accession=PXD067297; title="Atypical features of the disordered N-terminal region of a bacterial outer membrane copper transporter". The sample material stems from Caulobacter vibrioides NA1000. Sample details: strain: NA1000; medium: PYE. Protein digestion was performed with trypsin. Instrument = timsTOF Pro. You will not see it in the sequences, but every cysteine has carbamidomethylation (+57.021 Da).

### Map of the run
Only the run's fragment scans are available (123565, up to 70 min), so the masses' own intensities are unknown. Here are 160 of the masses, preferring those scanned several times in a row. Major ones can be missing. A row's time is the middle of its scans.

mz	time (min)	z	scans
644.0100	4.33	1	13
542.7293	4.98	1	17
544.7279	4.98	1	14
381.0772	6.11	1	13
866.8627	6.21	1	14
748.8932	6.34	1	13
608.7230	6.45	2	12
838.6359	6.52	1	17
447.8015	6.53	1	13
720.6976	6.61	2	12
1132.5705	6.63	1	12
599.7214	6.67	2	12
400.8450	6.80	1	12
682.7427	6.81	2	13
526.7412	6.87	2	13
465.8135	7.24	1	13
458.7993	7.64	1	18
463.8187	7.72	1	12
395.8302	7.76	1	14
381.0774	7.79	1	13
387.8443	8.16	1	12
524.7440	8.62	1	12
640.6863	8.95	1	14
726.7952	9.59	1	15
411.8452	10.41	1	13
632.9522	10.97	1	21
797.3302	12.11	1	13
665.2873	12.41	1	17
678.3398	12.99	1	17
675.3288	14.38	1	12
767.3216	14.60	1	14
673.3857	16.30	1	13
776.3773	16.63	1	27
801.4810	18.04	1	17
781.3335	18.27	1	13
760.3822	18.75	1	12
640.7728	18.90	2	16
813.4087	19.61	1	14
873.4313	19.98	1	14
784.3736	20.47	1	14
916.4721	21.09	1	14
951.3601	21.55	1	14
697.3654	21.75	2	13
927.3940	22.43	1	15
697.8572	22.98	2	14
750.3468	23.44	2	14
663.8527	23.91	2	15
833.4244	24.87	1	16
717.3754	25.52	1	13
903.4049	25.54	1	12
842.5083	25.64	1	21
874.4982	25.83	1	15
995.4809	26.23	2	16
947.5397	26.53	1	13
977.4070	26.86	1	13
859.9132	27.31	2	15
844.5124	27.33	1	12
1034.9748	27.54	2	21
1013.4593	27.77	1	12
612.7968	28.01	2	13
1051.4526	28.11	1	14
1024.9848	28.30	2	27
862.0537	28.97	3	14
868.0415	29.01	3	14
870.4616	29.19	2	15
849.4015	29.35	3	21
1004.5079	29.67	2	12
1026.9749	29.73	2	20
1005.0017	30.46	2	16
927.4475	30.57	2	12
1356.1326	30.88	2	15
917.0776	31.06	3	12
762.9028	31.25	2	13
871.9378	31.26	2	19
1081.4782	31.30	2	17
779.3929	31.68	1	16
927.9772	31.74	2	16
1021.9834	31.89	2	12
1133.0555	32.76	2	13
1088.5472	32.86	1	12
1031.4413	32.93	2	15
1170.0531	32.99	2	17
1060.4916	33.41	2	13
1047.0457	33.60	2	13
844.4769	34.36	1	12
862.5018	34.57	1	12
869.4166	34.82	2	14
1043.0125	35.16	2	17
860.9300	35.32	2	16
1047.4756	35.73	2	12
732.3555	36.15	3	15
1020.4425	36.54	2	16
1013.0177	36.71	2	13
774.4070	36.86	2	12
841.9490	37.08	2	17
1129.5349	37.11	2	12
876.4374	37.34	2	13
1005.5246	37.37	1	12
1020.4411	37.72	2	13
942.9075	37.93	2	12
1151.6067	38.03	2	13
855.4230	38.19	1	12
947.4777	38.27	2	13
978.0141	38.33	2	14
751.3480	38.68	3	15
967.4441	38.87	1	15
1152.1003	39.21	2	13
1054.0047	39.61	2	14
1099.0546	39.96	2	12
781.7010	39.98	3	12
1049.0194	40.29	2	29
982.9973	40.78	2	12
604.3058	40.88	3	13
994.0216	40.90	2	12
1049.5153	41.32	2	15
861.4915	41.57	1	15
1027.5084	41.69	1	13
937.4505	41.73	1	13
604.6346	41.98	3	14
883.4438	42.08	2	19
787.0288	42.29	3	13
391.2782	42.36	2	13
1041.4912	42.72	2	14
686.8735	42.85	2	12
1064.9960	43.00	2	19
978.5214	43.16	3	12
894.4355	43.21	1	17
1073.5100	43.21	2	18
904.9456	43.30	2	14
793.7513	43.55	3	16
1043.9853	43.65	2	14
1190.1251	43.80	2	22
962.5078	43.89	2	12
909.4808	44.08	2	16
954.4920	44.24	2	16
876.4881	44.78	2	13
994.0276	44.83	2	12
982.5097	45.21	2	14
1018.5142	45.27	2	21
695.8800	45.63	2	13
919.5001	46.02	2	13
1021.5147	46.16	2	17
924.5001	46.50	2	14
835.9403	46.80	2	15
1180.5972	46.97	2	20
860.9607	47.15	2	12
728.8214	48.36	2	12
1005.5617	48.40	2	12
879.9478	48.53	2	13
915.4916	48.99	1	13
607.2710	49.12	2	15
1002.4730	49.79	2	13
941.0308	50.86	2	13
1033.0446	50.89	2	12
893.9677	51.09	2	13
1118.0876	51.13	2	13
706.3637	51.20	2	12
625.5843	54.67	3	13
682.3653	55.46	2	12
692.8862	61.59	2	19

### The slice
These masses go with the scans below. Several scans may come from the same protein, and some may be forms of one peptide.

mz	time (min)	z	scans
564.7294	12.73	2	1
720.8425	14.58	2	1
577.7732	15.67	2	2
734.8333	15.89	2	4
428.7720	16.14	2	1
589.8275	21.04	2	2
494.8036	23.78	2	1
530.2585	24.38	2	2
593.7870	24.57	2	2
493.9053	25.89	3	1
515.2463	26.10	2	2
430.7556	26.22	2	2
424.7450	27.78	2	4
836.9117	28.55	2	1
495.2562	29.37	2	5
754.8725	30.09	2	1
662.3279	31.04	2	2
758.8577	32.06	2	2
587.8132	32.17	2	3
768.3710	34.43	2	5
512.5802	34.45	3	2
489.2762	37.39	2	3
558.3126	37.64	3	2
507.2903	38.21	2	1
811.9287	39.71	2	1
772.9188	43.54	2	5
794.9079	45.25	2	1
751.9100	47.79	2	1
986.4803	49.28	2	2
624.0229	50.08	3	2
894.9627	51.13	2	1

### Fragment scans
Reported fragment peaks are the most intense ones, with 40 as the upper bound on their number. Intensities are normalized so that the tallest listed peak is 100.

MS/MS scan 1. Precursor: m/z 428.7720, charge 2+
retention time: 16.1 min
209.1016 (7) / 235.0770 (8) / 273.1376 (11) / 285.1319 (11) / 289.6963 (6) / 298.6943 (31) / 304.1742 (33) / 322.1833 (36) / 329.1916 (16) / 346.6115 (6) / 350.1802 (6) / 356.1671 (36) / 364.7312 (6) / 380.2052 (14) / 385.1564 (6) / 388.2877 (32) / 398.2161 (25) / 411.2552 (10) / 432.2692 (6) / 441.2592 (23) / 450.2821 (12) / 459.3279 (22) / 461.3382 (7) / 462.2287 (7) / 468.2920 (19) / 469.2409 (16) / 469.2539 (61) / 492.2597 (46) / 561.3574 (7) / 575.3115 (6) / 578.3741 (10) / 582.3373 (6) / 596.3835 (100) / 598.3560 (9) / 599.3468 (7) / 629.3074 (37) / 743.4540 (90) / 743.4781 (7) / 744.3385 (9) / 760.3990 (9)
Candidate: IFHALKK
Posterior probability: 99%
Other candidates: n/a
Protein: Enolase (eno, B8GW68)
Peak identities: {"y3": 388.2877, "y4": 459.3279, "y5": 596.3835, "y5^2": 298.6943, "y6": 743.4540, "b3": 398.2161, "b4": 469.2539, "b5": 582.3373, "b3-H2O": 380.2052, "a4": 441.2592, "internal-HA": 209.1016, "internal-FH": 285.1319, "internal-HAL": 322.1833, "internal-FHA": 356.1671, "internal-HALK": 450.2821}

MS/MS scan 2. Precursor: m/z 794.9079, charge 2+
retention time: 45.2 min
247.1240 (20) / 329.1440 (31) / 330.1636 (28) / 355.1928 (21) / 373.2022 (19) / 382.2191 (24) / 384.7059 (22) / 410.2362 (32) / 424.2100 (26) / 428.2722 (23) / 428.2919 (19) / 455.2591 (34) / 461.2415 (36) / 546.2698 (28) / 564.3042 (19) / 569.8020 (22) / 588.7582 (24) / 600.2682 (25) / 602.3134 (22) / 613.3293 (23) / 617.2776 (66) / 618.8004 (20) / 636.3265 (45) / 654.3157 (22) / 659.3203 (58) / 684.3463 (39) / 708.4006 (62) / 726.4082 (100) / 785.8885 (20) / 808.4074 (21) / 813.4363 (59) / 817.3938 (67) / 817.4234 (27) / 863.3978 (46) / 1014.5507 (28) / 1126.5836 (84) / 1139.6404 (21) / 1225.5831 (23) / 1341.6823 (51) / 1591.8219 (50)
Candidate: VNQIGTLSETIDAVE
Posterior probability: 90%
Other candidates: n/a
Protein: Enolase (eno, B8GW68)
Peak identities: {"y2": 247.1240, "y5": 546.2698, "y8": 863.3978, "b4": 455.2591, "b6": 613.3293, "b7": 726.4082, "b8": 813.4363, "b7-H2O": 708.4006, "p-H2O^2": 785.8885, "internal-LSE": 330.1636}

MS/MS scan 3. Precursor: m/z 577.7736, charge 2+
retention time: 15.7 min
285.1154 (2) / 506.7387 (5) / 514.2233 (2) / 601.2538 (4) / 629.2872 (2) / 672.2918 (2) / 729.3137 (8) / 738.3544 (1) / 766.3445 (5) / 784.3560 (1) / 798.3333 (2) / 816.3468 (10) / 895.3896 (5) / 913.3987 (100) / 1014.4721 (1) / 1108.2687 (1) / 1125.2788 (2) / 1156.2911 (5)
Candidate: AAVPSGASTGAHE
Posterior probability: 99%
Other candidates: n/a
Protein: Enolase (eno, B8GW68)
Peak identities: {"y2": 285.1154, "y5": 514.2233, "y6": 601.2538, "y7": 672.2918, "y8": 729.3137, "y9": 816.3468, "y10": 913.3987, "y11^2": 506.7387, "y9-H2O": 798.3333, "y10-H2O": 895.3896}

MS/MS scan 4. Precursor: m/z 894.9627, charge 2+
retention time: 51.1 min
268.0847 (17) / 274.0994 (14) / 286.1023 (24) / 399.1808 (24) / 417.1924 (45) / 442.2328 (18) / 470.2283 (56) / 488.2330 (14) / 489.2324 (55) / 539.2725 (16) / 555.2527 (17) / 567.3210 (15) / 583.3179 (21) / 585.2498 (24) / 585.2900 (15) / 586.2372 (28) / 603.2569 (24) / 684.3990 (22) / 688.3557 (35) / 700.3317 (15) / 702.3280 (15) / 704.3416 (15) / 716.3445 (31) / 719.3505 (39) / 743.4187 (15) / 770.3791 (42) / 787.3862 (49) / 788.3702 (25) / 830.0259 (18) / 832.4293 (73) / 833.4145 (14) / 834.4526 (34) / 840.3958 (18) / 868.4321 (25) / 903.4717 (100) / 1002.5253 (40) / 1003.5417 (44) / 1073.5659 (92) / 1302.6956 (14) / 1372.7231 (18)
Candidate: DSTIADLAVALNCGQIK
Posterior probability: 99%
Other candidates: n/a
Protein: Enolase (eno, B8GW68)
Peak identities: {"y6": 719.3505, "y7": 832.4293, "y8": 903.4717, "y9": 1002.5253, "y10": 1073.5659, "y13": 1372.7231, "y14^2": 743.4187, "b4": 417.1924, "b5": 488.2330, "b6": 603.2569, "b7": 716.3445, "b8": 787.3862, "y6-NH3": 702.3280, "b3-H2O": 286.1023, "b4-H2O": 399.1808, "b5-H2O": 470.2283, "b6-H2O": 585.2498, "b9-H2O": 868.4321}

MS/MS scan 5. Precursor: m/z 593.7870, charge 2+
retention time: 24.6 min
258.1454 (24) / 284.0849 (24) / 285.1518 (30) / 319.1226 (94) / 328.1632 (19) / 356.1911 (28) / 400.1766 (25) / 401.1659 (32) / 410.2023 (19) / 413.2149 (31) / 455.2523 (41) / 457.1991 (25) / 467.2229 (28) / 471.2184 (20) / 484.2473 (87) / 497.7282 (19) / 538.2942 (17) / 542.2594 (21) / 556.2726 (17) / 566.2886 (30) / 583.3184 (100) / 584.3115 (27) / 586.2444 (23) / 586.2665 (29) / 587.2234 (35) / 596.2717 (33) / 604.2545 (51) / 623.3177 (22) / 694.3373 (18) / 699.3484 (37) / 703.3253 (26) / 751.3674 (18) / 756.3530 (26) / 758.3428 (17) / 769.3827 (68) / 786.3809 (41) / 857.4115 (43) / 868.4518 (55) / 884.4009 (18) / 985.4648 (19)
Candidate: GVQQAVDAVNGE
Posterior probability: 99%
Other candidates: n/a
Protein: Enolase (eno, B8GW68)
Peak identities: {"y3": 319.1226, "y6": 604.2545, "y7": 703.3253, "b3": 285.1518, "b4": 413.2149, "b5": 484.2473, "b6": 583.3184, "b8": 769.3827, "b9": 868.4518, "y4-H2O": 400.1766, "y4-NH3": 401.1659, "y5-H2O": 471.2184, "y6-H2O": 586.2444, "y6-NH3": 587.2234, "y8-H2O": 756.3530, "y9-H2O": 884.4009, "b5-NH3": 467.2229, "b6-NH3": 566.2886, "b8-H2O": 751.3674, "internal-QQA": 328.1632, "internal-VQQ": 356.1911}

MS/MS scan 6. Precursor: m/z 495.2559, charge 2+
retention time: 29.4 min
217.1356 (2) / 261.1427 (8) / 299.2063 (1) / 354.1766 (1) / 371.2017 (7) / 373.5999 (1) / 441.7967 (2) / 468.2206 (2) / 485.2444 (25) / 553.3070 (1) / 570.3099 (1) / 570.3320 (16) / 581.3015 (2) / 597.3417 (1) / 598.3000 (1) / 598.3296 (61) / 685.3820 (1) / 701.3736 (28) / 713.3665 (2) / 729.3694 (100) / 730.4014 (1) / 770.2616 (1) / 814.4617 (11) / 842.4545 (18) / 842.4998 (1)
Candidate: RVDNLMIE
Posterior probability: 99%
Other candidates: n/a
Protein: Enolase (eno, B8GW68)
Peak identities: {"y2": 261.1427, "b3": 371.2017, "b4": 485.2444, "b5": 598.3296, "b6": 729.3694, "b7": 842.4545, "b3-NH3": 354.1766, "b4-NH3": 468.2206, "b5-NH3": 581.3015, "a5": 570.3320, "a6": 701.3736, "a7": 814.4617}

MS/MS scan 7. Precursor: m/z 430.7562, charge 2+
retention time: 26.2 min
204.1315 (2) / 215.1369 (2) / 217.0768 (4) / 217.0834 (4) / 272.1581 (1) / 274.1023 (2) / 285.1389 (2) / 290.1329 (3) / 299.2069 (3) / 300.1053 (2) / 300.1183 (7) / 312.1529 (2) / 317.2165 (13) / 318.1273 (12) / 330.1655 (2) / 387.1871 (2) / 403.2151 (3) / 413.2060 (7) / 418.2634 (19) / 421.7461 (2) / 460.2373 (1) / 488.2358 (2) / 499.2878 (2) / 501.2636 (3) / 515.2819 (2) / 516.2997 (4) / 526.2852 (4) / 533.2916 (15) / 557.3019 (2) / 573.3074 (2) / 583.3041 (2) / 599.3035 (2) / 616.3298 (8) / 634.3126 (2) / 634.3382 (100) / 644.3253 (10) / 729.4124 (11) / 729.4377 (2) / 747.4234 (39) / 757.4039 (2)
Candidate: LLTDTLGK
Posterior probability: 99%
Other candidates: n/a
Protein: Enolase (eno, B8GW68)
Peak identities: {"y2": 204.1315, "y3": 317.2165, "y4": 418.2634, "y5": 533.2916, "y6": 634.3382, "y7": 747.4234, "y3-H2O": 299.2069, "y5-H2O": 515.2819, "y6-H2O": 616.3298, "y7-H2O": 729.4124, "b5-H2O": 526.2852, "p-H2O^2": 421.7461, "internal-LT": 215.1369, "internal-TLG": 272.1581, "internal-TDT-H2O": 300.1183, "internal-LTD-H2O": 312.1529, "internal-TDT": 318.1273, "internal-LTD": 330.1655, "internal-DTLG": 387.1871}

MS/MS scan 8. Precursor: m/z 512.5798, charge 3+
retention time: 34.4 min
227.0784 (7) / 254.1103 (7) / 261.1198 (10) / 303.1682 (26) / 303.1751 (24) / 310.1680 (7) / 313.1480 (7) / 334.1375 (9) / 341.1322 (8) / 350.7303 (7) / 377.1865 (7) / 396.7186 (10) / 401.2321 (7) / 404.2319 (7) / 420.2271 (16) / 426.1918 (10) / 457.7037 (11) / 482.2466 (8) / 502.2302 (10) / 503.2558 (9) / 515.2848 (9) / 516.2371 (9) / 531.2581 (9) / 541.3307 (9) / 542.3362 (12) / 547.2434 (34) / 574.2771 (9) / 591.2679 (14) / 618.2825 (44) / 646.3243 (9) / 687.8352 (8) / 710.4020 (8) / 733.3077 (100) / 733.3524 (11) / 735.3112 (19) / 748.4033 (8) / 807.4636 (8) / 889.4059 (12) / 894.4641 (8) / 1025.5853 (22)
Candidate: IFDALSGVDAEDQR
Posterior probability: 90%
Other candidates: n/a
Protein: Enolase (eno, B8GW68)
Peak identities: {"y2": 303.1751, "y4": 547.2434, "y5": 618.2825, "y6": 733.3077, "y8": 889.4059, "internal-FDA": 334.1375}

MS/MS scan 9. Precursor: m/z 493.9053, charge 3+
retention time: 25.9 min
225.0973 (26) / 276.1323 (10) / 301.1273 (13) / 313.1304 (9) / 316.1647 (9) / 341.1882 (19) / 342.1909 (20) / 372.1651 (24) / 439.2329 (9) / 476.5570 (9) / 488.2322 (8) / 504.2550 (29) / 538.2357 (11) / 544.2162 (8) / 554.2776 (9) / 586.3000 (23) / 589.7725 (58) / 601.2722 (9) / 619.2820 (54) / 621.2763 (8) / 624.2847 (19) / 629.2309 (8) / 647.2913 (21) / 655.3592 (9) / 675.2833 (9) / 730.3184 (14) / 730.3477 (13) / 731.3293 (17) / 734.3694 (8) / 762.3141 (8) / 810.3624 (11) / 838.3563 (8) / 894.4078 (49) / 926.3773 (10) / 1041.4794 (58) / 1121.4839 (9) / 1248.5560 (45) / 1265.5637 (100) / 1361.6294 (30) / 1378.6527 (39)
Candidate: no reliable match

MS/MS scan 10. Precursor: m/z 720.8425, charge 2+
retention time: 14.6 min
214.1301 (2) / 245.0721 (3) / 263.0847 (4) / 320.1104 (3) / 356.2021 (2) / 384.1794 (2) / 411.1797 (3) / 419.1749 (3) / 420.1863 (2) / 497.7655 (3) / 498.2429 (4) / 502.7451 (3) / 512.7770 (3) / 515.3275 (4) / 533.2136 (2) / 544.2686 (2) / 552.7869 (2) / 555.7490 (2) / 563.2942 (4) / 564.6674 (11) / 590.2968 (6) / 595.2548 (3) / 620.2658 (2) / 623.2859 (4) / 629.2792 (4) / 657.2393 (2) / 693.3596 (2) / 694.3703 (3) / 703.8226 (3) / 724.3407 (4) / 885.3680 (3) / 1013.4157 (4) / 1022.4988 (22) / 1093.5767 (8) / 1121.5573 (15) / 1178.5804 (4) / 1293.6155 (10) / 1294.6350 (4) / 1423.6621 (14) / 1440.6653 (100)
Candidate: ALKDAGHNTNVGDE
Posterior probability: 99%
Other candidates: n/a
Protein: Enolase (eno, B8GW68)
Peak identities: {"y2": 263.0847, "y3": 320.1104, "y4": 419.1749, "y5": 533.2136, "y8": 885.3680, "y10": 1013.4157, "b7": 693.3596, "b10": 1022.4988, "b11": 1121.5573, "b12": 1178.5804, "b13": 1293.6155, "y2-H2O": 245.0721, "y12-NH3^2": 620.2658, "b10-H2O^2": 502.7451, "p": 1440.6653}

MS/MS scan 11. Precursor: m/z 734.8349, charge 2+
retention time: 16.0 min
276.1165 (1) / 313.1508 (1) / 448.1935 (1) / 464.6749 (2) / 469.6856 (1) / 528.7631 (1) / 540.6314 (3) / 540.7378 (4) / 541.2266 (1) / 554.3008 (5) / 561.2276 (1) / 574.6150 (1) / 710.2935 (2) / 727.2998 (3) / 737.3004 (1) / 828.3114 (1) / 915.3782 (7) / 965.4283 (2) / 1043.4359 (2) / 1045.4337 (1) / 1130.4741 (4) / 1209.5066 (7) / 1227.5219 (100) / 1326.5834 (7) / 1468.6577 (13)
Against scan 3, the neutral mass is about 314.12 Da heavier. Moved by the same mass: scan 3's y6 to 915.3782 (y9 here), y8 to 1043.4359 (y11 here), y9 to 1130.4741 (y12 here), y10 to 1227.5219 (y13 here).
Candidate: AAVPSGASTGAHEANE
Posterior probability: 90%
Other candidates: n/a
Protein: Enolase (eno, B8GW68)
Peak identities: {"y7": 727.2998, "y9": 915.3782, "y11": 1043.4359, "y12": 1130.4741, "y13": 1227.5219, "y14": 1326.5834, "y13-H2O": 1209.5066, "p": 1468.6577, "internal-PSGA": 313.1508}

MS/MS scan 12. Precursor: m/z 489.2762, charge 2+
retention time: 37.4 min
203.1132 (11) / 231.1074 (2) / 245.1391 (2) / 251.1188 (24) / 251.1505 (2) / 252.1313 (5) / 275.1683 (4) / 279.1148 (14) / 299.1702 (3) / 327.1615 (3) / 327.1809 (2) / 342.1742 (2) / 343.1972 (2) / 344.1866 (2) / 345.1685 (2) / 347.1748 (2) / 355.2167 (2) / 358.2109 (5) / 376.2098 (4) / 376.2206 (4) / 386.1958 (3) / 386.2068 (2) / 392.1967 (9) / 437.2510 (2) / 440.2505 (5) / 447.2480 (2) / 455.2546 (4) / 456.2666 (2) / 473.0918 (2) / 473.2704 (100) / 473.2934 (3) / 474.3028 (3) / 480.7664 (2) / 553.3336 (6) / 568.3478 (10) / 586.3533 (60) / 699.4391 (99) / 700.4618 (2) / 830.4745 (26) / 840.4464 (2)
Candidate: FMILPTGAK
Posterior probability: 99%
Other candidates: n/a
Protein: Enolase (eno, B8GW68)
Peak identities: {"y3": 275.1683, "y4": 376.2206, "y5": 473.2704, "y6": 586.3533, "y7": 699.4391, "y8": 830.4745, "b2": 279.1148, "b3": 392.1967, "y4-H2O": 358.2109, "y5-H2O": 455.2546, "y6-H2O": 568.3478, "a2": 251.1188, "p-NH3^2": 480.7664}

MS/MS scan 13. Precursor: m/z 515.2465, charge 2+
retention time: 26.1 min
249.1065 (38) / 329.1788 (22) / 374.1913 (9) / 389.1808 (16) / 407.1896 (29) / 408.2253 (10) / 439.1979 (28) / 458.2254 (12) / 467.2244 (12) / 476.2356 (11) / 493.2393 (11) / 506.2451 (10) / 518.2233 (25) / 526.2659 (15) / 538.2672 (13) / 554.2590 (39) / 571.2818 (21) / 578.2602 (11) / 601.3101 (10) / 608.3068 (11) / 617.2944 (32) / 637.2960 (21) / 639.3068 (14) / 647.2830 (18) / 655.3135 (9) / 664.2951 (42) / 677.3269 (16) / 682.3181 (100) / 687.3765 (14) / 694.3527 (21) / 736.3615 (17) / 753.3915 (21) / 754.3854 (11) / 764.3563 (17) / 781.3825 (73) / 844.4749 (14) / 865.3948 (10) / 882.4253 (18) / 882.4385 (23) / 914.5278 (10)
Candidate: DKYFQVTE
Posterior probability: 98%
Other candidates: n/a
Protein: Thiol:disulfide interchange protein dsbA (CCNA_00379, A0A0H3C562)
Peak identities: {"y2": 249.1065, "y4": 476.2356, "b3": 407.1896, "b4": 554.2590, "b5": 682.3181, "b6": 781.3825, "b7": 882.4385, "y4-H2O": 458.2254, "b3-H2O": 389.1808, "b6-NH3": 764.3563, "b7-NH3": 865.3948, "a4": 526.2659, "a6": 753.3915, "p-H2O^2": 506.2451, "internal-QVT": 329.1788, "internal-YFQ": 439.1979, "internal-YFQV": 538.2672}

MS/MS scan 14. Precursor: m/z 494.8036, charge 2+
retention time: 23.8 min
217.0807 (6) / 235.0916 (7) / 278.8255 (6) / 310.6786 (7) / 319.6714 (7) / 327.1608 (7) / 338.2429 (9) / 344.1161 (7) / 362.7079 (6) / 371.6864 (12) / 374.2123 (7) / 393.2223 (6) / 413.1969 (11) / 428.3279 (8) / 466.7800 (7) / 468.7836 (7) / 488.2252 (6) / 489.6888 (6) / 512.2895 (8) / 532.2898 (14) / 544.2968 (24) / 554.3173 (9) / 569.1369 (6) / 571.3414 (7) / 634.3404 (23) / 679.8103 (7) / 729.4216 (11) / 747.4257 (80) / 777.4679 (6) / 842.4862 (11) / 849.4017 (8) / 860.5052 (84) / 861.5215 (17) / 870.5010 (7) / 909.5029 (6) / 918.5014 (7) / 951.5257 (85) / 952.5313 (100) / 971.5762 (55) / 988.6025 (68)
Candidate: KLLTDTLGK
Posterior probability: 99%
Other candidates: n/a
Protein: Enolase (eno, B8GW68)
Peak identities: {"y6": 634.3404, "y7": 747.4257, "y7^2": 374.2123, "y8": 860.5052, "b5": 571.3414, "b8": 842.4862, "y7-H2O": 729.4216, "b3-NH3": 338.2429, "b5-NH3": 554.3173, "p": 988.6025}

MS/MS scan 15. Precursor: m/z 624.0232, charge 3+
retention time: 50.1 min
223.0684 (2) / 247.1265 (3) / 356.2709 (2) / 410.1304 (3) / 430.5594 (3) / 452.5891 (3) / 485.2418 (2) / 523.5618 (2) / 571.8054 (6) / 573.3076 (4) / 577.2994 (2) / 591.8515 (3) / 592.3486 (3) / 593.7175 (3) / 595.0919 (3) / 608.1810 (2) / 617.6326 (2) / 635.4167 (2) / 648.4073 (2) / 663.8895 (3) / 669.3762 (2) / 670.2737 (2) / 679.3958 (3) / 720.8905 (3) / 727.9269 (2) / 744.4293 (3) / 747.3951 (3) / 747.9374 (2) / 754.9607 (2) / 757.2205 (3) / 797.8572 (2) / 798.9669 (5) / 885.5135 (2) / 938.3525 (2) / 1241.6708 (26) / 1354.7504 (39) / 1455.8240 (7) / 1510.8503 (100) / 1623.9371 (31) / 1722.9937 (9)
Candidate: VDNPHALRPAAVLVGLVE
Posterior probability: 60%
Other candidates: n/a
Protein: CoA pyrophosphatase (CCNA_00412, A0A0H3C5T9), if the peptide is right
Peak identities: {"y2": 247.1265, "b11^2": 571.8054, "b12": 1241.6708, "b13": 1354.7504, "b15": 1510.8503, "b16": 1623.9371, "b17": 1722.9937, "b13-NH3^2": 669.3762}

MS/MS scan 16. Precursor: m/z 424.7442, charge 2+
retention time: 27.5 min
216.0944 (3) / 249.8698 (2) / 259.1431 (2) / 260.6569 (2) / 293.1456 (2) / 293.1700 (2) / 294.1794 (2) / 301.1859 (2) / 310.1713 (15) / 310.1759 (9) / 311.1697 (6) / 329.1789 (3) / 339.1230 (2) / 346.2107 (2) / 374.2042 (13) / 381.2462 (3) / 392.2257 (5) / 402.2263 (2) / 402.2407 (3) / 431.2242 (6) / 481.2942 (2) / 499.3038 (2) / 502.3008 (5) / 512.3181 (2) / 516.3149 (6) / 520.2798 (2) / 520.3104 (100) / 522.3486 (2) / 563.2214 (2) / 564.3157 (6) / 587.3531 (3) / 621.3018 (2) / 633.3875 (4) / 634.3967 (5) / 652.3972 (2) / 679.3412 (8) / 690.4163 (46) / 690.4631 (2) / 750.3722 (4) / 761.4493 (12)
Candidate: SAGLPLYK
Posterior probability: 99%
Other candidates: n/a
Protein: Enolase (eno, B8GW68)
Peak identities: {"y2": 310.1759, "y4": 520.3104, "y4^2": 260.6569, "y5": 633.3875, "y6": 690.4163, "y7": 761.4493, "b3": 216.0944, "b4": 329.1789, "y2-NH3": 293.1456, "y4-H2O": 502.3008, "b4-H2O": 311.1697, "a4": 301.1859, "internal-PLY": 374.2042, "internal-GLPL": 381.2462}

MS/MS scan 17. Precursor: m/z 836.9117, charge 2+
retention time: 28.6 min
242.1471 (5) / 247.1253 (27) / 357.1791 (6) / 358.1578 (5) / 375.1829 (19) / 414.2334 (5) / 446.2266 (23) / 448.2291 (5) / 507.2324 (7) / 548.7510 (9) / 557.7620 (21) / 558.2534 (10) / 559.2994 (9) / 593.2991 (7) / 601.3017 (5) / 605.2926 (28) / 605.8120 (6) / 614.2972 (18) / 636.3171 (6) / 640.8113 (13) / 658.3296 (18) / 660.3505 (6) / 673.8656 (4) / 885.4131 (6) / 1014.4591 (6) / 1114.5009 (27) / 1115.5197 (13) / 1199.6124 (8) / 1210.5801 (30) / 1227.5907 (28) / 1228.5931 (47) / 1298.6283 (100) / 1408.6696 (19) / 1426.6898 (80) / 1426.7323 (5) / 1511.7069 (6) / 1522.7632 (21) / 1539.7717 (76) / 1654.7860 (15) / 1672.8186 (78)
Candidate: RLGGEEGGEQTLAQLD
Posterior probability: 90%
Other candidates: n/a
Protein: Thiol:disulfide interchange protein dsbA (CCNA_00379, A0A0H3C562)
Peak identities: {"y2": 247.1253, "y3": 375.1829, "y4": 446.2266, "y5": 559.2994, "y6": 660.3505, "b9": 885.4131, "b10^2": 507.2324, "b11": 1114.5009, "b11^2": 557.7620, "b12": 1227.5907, "b12^2": 614.2972, "b13": 1298.6283, "b14": 1426.6898, "b15": 1539.7717, "y3-H2O": 357.1791, "y3-NH3": 358.1578, "y10-NH3": 1014.4591, "b11-H2O^2": 548.7510, "b12-NH3": 1210.5801, "b12-H2O^2": 605.2926, "b13-H2O^2": 640.8113, "b14-H2O": 1408.6696, "b15-NH3": 1522.7632, "internal-QL": 242.1471, "internal-QTLA": 414.2334}

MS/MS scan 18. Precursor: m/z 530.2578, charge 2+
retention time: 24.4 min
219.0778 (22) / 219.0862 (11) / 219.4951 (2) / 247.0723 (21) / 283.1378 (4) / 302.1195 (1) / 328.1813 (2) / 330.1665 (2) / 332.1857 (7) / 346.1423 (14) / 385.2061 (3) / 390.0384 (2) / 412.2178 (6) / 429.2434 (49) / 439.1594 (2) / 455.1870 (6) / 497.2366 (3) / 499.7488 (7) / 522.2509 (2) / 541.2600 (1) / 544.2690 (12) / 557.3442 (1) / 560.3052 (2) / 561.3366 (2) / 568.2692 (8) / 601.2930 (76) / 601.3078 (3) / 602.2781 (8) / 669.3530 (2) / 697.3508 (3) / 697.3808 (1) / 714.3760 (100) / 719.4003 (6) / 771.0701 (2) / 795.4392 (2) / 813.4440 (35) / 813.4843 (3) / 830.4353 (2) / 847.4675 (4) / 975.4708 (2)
Candidate: DMVLGDPNAK
Posterior probability: 99%
Other candidates: n/a
Protein: Thiol:disulfide interchange protein dsbA (CCNA_00379, A0A0H3C562)
Peak identities: {"y4": 429.2434, "y5": 544.2690, "y6": 601.2930, "y7": 714.3760, "y8": 813.4440, "b2": 247.0723, "b3": 346.1423, "y4-NH3": 412.2178, "y7-NH3": 697.3508, "y8-H2O": 795.4392, "a2": 219.0778, "internal-PNA": 283.1378, "internal-VLGD": 385.2061}

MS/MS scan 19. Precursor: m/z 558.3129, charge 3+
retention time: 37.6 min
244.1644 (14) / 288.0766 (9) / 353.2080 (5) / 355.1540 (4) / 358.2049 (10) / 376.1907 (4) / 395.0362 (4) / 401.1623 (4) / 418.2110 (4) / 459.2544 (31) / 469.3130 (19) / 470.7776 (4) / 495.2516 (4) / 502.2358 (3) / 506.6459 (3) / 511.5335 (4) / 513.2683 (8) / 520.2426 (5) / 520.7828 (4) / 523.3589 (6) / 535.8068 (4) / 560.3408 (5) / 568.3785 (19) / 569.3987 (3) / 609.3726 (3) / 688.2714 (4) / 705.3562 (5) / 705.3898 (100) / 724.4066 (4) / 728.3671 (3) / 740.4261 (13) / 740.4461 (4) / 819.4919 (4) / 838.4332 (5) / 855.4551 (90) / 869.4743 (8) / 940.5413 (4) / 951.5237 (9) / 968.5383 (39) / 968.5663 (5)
Candidate: KVQLVGDDLFVTNPK
Posterior probability: 99%
Other candidates: n/a
Protein: Enolase (eno, B8GW68)
Peak identities: {"y2": 244.1644, "y3": 358.2049, "y4": 459.2544, "y6": 705.3898, "b4": 469.3130, "b5": 568.3785, "b7": 740.4261, "b8": 855.4551, "b9": 968.5383, "b8-NH3": 838.4332, "a9": 940.5413, "internal-GDDL": 401.1623}

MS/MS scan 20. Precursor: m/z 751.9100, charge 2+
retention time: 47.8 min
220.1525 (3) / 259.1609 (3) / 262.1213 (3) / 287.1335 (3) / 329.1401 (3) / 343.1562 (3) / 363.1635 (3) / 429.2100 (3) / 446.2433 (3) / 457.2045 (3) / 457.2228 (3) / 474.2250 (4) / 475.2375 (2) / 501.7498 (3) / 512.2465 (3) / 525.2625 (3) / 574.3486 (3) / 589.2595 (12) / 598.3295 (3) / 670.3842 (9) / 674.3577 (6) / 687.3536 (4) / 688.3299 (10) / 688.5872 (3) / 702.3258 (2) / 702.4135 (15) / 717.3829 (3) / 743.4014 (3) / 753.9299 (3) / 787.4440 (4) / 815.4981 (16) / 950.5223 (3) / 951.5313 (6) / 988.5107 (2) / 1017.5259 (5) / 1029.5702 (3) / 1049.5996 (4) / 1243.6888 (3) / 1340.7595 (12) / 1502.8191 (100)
Candidate: YPNVDVIGASLLNK
Posterior probability: 90%
Other candidates: n/a
Protein: Uncharacterized protein (CCNA_01801, A0A0H3CAC3)
Peak identities: {"y5": 574.3486, "y7": 702.4135, "y8": 815.4981, "y13^2": 670.3842, "b5": 589.2595, "b6": 688.3299, "b4-NH3": 457.2045, "p-NH3^2": 743.4014, "p": 1502.8191, "internal-PNVDV": 525.2625}

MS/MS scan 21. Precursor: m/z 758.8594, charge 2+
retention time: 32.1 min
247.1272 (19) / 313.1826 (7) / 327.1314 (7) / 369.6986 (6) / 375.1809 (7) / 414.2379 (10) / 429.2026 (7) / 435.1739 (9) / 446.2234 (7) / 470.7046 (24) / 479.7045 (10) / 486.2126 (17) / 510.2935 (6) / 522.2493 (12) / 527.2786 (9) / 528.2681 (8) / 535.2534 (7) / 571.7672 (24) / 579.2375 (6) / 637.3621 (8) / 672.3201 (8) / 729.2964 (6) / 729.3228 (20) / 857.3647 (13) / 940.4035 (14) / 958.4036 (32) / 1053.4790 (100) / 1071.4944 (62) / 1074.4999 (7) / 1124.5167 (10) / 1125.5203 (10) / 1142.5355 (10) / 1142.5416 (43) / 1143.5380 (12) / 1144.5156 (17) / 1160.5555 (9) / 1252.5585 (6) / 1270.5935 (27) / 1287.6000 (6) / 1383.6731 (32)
Relative to scan 17, the neutral mass is about 156.10 Da lighter. The peaks in common include that scan's y2, y3 and y4. Shifted by that mass: scan 17's b9 to 729.2964 (b8 here), b11 to 958.4036 (b10 here), b12 to 1071.4944 (b11 here), b13 to 1142.5355 (b12 here), b14 to 1270.5935 (b13 here).
Candidate: LGGEEGGEQTLAQLD
Posterior probability: 99%
Other candidates: n/a
Protein: Thiol:disulfide interchange protein dsbA (CCNA_00379, A0A0H3C562)
Peak identities: {"y2": 247.1272, "y3": 375.1809, "y4": 446.2234, "y11": 1160.5555, "b5": 486.2126, "b8": 729.2964, "b9": 857.3647, "b10": 958.4036, "b11": 1071.4944, "b12": 1142.5355, "b13": 1270.5935, "b14": 1383.6731, "y4-NH3": 429.2026, "y11-NH3": 1143.5380, "b10-H2O": 940.4035, "b11-H2O": 1053.4790, "b12-H2O": 1124.5167, "b12-NH3": 1125.5203, "b13-H2O": 1252.5585}

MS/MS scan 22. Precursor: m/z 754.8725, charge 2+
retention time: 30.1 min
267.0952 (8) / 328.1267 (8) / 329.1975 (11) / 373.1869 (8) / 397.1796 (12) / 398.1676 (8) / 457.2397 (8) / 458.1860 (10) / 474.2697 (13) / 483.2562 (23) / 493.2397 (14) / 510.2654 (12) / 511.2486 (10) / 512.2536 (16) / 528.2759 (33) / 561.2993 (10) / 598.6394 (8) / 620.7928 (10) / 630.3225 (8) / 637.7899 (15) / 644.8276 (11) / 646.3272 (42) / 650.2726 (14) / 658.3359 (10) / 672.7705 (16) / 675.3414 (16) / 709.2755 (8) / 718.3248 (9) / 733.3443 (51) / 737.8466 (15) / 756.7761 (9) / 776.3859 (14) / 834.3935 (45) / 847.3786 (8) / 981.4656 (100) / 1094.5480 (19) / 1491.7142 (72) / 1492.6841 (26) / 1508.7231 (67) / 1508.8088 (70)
Candidate: AQTNIFTSGDIRGE
Posterior probability: 90%
Other candidates: n/a
Protein: Thiol:disulfide interchange protein dsbA (CCNA_00379, A0A0H3C562)
Peak identities: {"y4": 474.2697, "y6": 646.3272, "y7": 733.3443, "y8": 834.3935, "y9": 981.4656, "y10": 1094.5480, "b5": 528.2759, "b6": 675.3414, "b7": 776.3859, "y4-NH3": 457.2397, "b4-H2O": 397.1796, "b4-NH3": 398.1676, "b5-H2O": 510.2654, "b5-NH3": 511.2486, "p": 1508.7231}

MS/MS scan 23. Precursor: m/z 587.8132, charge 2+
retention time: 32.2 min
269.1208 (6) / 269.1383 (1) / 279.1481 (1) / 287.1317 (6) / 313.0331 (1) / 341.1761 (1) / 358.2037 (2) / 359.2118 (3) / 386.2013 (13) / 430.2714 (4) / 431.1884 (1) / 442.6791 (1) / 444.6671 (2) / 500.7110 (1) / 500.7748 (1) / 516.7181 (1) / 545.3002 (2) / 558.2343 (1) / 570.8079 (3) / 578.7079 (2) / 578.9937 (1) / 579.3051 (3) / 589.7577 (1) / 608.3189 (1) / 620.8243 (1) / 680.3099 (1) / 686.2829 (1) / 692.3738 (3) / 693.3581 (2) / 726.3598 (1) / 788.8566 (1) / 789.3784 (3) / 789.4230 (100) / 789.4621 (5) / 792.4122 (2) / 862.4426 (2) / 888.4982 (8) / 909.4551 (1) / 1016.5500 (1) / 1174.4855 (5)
Candidate: GTQVPFDAAIR
Posterior probability: 99%
Other candidates: n/a
Protein: Multifunctional fatty acid oxidation complex subunit alpha FadJ (CCNA_00074, A0A0H3C4F3)
Peak identities: {"y4": 430.2714, "y5": 545.3002, "y6": 692.3738, "y7": 789.4230, "y8": 888.4982, "y9": 1016.5500, "b3": 287.1317, "b4": 386.2013, "b3-H2O": 269.1208, "p-NH3^2": 579.3051, "internal-PFDA": 431.1884}

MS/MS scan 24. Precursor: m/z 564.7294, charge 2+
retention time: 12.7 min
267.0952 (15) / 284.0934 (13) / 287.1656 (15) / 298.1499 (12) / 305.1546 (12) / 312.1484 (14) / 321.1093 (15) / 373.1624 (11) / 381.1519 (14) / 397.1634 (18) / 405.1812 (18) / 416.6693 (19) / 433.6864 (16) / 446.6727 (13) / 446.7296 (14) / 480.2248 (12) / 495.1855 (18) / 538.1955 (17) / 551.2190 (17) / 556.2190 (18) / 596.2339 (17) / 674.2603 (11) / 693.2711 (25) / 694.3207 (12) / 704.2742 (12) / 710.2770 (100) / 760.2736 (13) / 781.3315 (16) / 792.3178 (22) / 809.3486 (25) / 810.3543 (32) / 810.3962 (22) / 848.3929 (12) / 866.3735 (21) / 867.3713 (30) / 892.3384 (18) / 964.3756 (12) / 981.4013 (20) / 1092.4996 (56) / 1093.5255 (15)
Against scan 10, this peptide measures about 312.23 Da lighter. Moved by the same mass: that scan's b10 to 710.2770 (b7 here), b11 to 809.3486 (b8 here), b12 to 866.3735 (b9 here), b13 to 981.4013 (b10 here).
Candidate: DAGHNTNVGDE
Posterior probability: 99%
Other candidates: n/a
Protein: Enolase (eno, B8GW68)
Peak identities: {"b4": 381.1519, "b5": 495.1855, "b6": 596.2339, "b7": 710.2770, "b8": 809.3486, "b8^2": 405.1812, "b9": 866.3735, "b9^2": 433.6864, "b10": 981.4013, "y8-H2O": 867.3713, "b7-NH3": 693.2711, "b8-NH3": 792.3178, "b10-NH3": 964.3756, "p-NH3^2": 556.2190}

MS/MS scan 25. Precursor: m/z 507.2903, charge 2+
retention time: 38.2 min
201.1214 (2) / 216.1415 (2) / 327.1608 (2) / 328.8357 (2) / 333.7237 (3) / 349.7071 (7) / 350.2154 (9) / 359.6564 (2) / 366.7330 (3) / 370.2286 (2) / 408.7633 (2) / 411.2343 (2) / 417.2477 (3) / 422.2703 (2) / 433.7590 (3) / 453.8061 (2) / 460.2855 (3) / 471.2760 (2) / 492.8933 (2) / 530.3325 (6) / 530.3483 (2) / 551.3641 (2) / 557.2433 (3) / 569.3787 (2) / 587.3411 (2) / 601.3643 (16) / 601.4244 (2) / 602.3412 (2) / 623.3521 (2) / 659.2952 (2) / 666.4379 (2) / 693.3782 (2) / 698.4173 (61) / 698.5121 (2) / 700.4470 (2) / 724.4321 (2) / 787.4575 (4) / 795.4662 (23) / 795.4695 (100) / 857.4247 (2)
Candidate: FAPPALLRE
Posterior probability: 99%
Other candidates: n/a
Protein: Multifunctional fatty acid oxidation complex subunit alpha FadJ (CCNA_00074, A0A0H3C4F3)
Peak identities: {"y3": 417.2477, "y4": 530.3325, "y5": 601.3643, "y6": 698.4173, "y6^2": 349.7071, "y7": 795.4695, "b8^2": 433.7590, "internal-PALLR": 551.3641}

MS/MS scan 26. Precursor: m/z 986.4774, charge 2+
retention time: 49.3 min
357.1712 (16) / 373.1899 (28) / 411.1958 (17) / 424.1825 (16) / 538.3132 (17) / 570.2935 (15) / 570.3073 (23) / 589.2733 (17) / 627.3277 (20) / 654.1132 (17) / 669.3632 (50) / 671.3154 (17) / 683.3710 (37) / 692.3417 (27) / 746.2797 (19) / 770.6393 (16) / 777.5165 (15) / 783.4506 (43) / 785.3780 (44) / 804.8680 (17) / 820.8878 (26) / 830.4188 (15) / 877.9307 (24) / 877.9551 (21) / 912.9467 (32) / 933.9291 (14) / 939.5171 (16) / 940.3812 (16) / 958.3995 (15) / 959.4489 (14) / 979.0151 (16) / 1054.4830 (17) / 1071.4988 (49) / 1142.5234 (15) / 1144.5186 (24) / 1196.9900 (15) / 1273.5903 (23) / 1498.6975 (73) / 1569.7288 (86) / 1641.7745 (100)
Relative to scan 21, the neutral mass is about 455.24 Da heavier. Shared peaks include scan 21's b10, b11 and b12. Moved by the same mass: scan 21's y3 to 830.4188 (y8 here).
Candidate: LGGEEGGEQTLAQLDAAIAE
Posterior probability: 90%
Other candidates: n/a
Protein: Thiol:disulfide interchange protein dsbA (CCNA_00379, A0A0H3C562)
Peak identities: {"y6": 589.2733, "y8": 830.4188, "b4": 357.1712, "b10": 958.3995, "b11": 1071.4988, "b12": 1142.5234, "b15": 1498.6975, "b16": 1569.7288, "b10-H2O": 940.3812, "b11-NH3": 1054.4830}

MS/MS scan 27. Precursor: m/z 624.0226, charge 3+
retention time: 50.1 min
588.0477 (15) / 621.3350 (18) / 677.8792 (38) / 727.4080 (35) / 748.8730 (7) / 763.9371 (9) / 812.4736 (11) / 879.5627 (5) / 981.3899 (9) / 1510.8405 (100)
Candidate: VDNPHALRPAAVLVGLVE
Posterior probability: 80%
Other candidates: n/a
Protein: CoA pyrophosphatase (CCNA_00412, A0A0H3C5T9), if the peptide is right
Peak identities: {"b12^2": 621.3350, "b13^2": 677.8792, "b14^2": 727.4080, "b15": 1510.8405, "b16^2": 812.4736}

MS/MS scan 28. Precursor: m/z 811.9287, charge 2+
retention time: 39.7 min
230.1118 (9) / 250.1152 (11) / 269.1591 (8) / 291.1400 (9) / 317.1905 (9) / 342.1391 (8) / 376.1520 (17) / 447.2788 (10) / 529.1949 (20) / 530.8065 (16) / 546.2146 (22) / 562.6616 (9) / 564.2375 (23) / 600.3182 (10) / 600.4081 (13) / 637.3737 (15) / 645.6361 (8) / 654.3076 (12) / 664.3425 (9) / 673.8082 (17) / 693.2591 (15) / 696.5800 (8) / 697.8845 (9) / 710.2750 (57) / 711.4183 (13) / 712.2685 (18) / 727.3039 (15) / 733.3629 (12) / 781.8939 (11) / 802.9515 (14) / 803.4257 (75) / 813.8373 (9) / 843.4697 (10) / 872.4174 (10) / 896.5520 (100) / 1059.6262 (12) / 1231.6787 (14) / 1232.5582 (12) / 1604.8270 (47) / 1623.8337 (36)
Candidate: QTYGNYPAQLNILK
Posterior probability: 90%
Other candidates: n/a
Protein: Multifunctional fatty acid oxidation complex subunit alpha FadJ (CCNA_00074, A0A0H3C4F3)
Peak identities: {"y5": 600.4081, "y8": 896.5520, "y9": 1059.6262, "b2": 230.1118, "b5": 564.2375, "b6": 727.3039, "b3-NH3": 376.1520, "b6-NH3": 710.2750, "b11-H2O": 1232.5582, "p-NH3^2": 803.4257}

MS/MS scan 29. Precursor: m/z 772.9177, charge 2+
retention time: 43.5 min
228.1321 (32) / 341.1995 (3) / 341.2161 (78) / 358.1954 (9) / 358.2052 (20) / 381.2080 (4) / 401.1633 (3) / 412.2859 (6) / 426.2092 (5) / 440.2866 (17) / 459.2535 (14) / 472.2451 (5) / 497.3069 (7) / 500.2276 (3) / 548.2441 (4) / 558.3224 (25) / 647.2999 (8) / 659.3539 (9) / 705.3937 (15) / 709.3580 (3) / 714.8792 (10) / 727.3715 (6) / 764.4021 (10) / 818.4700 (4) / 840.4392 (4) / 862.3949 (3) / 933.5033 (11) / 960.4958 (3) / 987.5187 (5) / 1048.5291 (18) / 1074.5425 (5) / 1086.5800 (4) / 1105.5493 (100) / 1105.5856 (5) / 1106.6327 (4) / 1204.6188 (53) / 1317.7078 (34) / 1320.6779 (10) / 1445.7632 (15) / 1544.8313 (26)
Compared with scan 19, this peptide measures about 128.10 Da lighter. Recurring here: scan 19's y3, y4 and y6. Moved by the same mass: scan 19's b4 to 341.2161 (b3 here), b5 to 440.2866 (b4 here), b8 to 727.3715 (b7 here), b9 to 840.4392 (b8 here).
Candidate: VQLVGDDLFVTNPK
Posterior probability: 99%
Other candidates: n/a
Protein: Enolase (eno, B8GW68)
Peak identities: {"y3": 358.2052, "y4": 459.2535, "y5": 558.3224, "y6": 705.3937, "y7": 818.4700, "y8": 933.5033, "y9": 1048.5291, "y10": 1105.5493, "y11": 1204.6188, "y12": 1317.7078, "y12^2": 659.3539, "y13": 1445.7632, "b2": 228.1321, "b3": 341.2161, "b4": 440.2866, "b5": 497.3069, "b7": 727.3715, "b8": 840.4392, "b9": 987.5187, "b10": 1086.5800, "y13-NH3^2": 714.8792, "b7-H2O": 709.3580, "p-NH3^2": 764.4021, "p": 1544.8313, "internal-GDDL": 401.1633}

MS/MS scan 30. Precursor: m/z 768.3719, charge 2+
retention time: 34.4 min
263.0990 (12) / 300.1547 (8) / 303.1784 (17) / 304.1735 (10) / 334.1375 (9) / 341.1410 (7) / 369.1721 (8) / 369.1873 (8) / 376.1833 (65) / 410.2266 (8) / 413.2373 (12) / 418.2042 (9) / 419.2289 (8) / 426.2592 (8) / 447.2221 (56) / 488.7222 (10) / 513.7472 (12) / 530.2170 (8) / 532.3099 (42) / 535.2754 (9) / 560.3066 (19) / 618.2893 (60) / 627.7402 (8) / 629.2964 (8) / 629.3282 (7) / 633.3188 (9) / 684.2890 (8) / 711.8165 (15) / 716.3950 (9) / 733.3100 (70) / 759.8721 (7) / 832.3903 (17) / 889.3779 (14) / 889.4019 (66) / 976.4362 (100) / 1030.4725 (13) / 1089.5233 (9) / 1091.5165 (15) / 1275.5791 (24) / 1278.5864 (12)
The same neutral mass as scan 8, at another charge and at about the same time. Recurring here: that scan's y2, y5, y6 and y8.
Candidate: IFDALSGVDAEDQR
Posterior probability: 99%
Other candidates: n/a
Protein: Enolase (eno, B8GW68)
Peak identities: {"y2": 303.1784, "y3": 418.2042, "y5": 618.2893, "y6": 733.3100, "y7": 832.3903, "y8": 889.4019, "y9": 976.4362, "y9^2": 488.7222, "y10": 1089.5233, "y12": 1275.5791, "y13^2": 711.8165, "b3": 376.1833, "b4": 447.2221, "b5": 560.3066, "y4-NH3": 530.2170, "y12-H2O^2": 629.2964, "b6-H2O": 629.3282, "a4": 419.2289, "a5": 532.3099, "p-NH3^2": 759.8721, "internal-DAL": 300.1547, "internal-FDA": 334.1375}

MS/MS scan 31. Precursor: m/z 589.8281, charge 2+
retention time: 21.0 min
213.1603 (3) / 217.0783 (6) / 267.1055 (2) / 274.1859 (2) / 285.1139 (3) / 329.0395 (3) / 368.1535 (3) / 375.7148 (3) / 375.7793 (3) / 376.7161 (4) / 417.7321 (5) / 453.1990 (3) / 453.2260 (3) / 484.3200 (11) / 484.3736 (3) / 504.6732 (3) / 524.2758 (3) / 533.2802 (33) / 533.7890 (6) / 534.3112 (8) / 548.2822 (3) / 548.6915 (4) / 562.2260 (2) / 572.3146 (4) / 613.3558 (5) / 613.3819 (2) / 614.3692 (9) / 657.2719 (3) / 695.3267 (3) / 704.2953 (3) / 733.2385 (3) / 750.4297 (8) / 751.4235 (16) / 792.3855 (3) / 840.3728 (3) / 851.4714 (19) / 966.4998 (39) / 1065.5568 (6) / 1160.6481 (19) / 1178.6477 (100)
Candidate: IVDTHEPIVR
Posterior probability: 99%
Other candidates: n/a
Protein: Uncharacterized protein (CCNA_01801, A0A0H3CAC3)
Peak identities: {"y2": 274.1859, "y4": 484.3200, "y5": 613.3558, "y6": 750.4297, "y6^2": 375.7148, "y7": 851.4714, "y8": 966.4998, "y9": 1065.5568, "y9^2": 533.2802, "b2": 213.1603, "b6": 695.3267, "b7": 792.3855, "y7-NH3^2": 417.7321, "y9-H2O^2": 524.2758, "b5-H2O": 548.2822, "p": 1178.6477, "internal-THE": 368.1535}

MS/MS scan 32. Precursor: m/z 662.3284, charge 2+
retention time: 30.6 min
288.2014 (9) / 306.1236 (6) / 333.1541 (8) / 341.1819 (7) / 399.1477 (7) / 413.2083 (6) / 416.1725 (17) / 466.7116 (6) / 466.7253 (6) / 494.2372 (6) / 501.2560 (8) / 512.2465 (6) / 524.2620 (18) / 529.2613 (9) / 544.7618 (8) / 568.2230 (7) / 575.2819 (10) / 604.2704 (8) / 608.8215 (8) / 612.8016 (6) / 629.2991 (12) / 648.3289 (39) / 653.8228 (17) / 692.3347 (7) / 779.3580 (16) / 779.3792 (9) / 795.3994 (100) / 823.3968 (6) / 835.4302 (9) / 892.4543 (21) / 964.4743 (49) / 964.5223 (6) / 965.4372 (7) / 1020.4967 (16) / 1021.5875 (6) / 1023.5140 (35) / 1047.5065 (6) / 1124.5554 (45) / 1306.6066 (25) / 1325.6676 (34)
Candidate: AQTN[Deamidated]IFTSGDIR
Posterior probability: 99%
Other candidates: n/a
Protein: Thiol:disulfide interchange protein dsbA (CCNA_00379, A0A0H3C562)
Peak identities: {"y2": 288.2014, "y6": 648.3289, "y7": 795.3994, "y9": 1023.5140, "y10": 1124.5554, "b4": 416.1725, "b5": 529.2613, "b4-NH3": 399.1477, "p-NH3^2": 653.8228}

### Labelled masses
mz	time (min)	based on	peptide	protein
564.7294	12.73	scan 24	DAGHNTNVGDE	eno
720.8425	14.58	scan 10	ALKDAGHNTNVGDE	eno
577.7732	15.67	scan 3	AAVPSGASTGAHE	eno
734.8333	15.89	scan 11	AAVPSGASTGAHEANE	eno
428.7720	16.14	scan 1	IFHALKK	eno
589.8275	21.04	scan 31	IVDTHEPIVR	Uncharacterized protein (A0A0H3CAC3)
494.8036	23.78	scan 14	KLLTDTLGK	eno
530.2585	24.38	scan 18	DMVLGDPNAK	Thiol:disulfide interchange protein dsbA (A0A0H3C562)
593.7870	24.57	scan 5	GVQQAVDAVNGE	eno
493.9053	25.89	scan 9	no label	-
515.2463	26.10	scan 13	DKYFQVTE	Thiol:disulfide interchange protein dsbA (A0A0H3C562)
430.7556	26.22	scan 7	LLTDTLGK	eno
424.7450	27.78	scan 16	SAGLPLYK	eno
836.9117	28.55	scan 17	RLGGEEGGEQTLAQLD	Thiol:disulfide interchange protein dsbA (A0A0H3C562)
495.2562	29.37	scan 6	RVDNLMIE	eno
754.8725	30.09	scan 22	AQTNIFTSGDIRGE	Thiol:disulfide interchange protein dsbA (A0A0H3C562)
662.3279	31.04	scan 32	AQTN[Deamidated]IFTSGDIR	Thiol:disulfide interchange protein dsbA (A0A0H3C562)
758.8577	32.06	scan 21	LGGEEGGEQTLAQLD	Thiol:disulfide interchange protein dsbA (A0A0H3C562)
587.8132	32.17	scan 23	GTQVPFDAAIR	Multifunctional fatty acid oxidation complex subunit alpha FadJ (A0A0H3C4F3)
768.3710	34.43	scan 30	IFDALSGVDAEDQR	eno
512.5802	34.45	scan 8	IFDALSGVDAEDQR	eno
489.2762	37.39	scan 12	FMILPTGAK	eno
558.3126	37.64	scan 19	KVQLVGDDLFVTNPK	eno
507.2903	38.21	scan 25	FAPPALLRE	Multifunctional fatty acid oxidation complex subunit alpha FadJ (A0A0H3C4F3)
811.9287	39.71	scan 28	QTYGNYPAQLNILK	Multifunctional fatty acid oxidation complex subunit alpha FadJ (A0A0H3C4F3)
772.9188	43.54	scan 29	VQLVGDDLFVTNPK	eno
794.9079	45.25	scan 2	VNQIGTLSETIDAVE	eno
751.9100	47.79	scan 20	YPNVDVIGASLLNK	Uncharacterized protein (A0A0H3CAC3)
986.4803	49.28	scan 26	LGGEEGGEQTLAQLDAAIAE	Thiol:disulfide interchange protein dsbA (A0A0H3C562)
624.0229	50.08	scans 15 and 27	VDNPHALRPAAVLVGLVE (uncertain)	CoA pyrophosphatase (A0A0H3C5T9), if the peptide is right
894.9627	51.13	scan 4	DSTIADLAVALNCGQIK	eno

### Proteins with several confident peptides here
- Scans 1, 2, 3, 4, 5, 6, 7, 8, 10, 11, 12, 14, 16, 19, 24, 29 and 30: 16 peptides of Enolase (eno, B8GW68). These scans cover residues 35-50, 63-96, 125-132, 165-173, 185-205, 297-320, 338-352 and 372-388 of its 426 residues.
- Scans 13, 17, 18, 21, 22, 26 and 32: 7 peptides of Thiol:disulfide interchange protein dsbA (CCNA_00379, A0A0H3C562). These scans cover residues 32-41, 104-111, 116-129 and 181-201 of its 204 residues.
- Scans 20 and 31: 2 peptides of Uncharacterized protein (CCNA_01801, A0A0H3CAC3). These scans cover residues 21-34 and 125-134 of its 150 residues.
- Scans 23, 25 and 28: 3 peptides of Multifunctional fatty acid oxidation complex subunit alpha FadJ (CCNA_00074, A0A0H3C4F3). These scans cover residues 251-264, 269-279 and 705-713 of its 733 residues.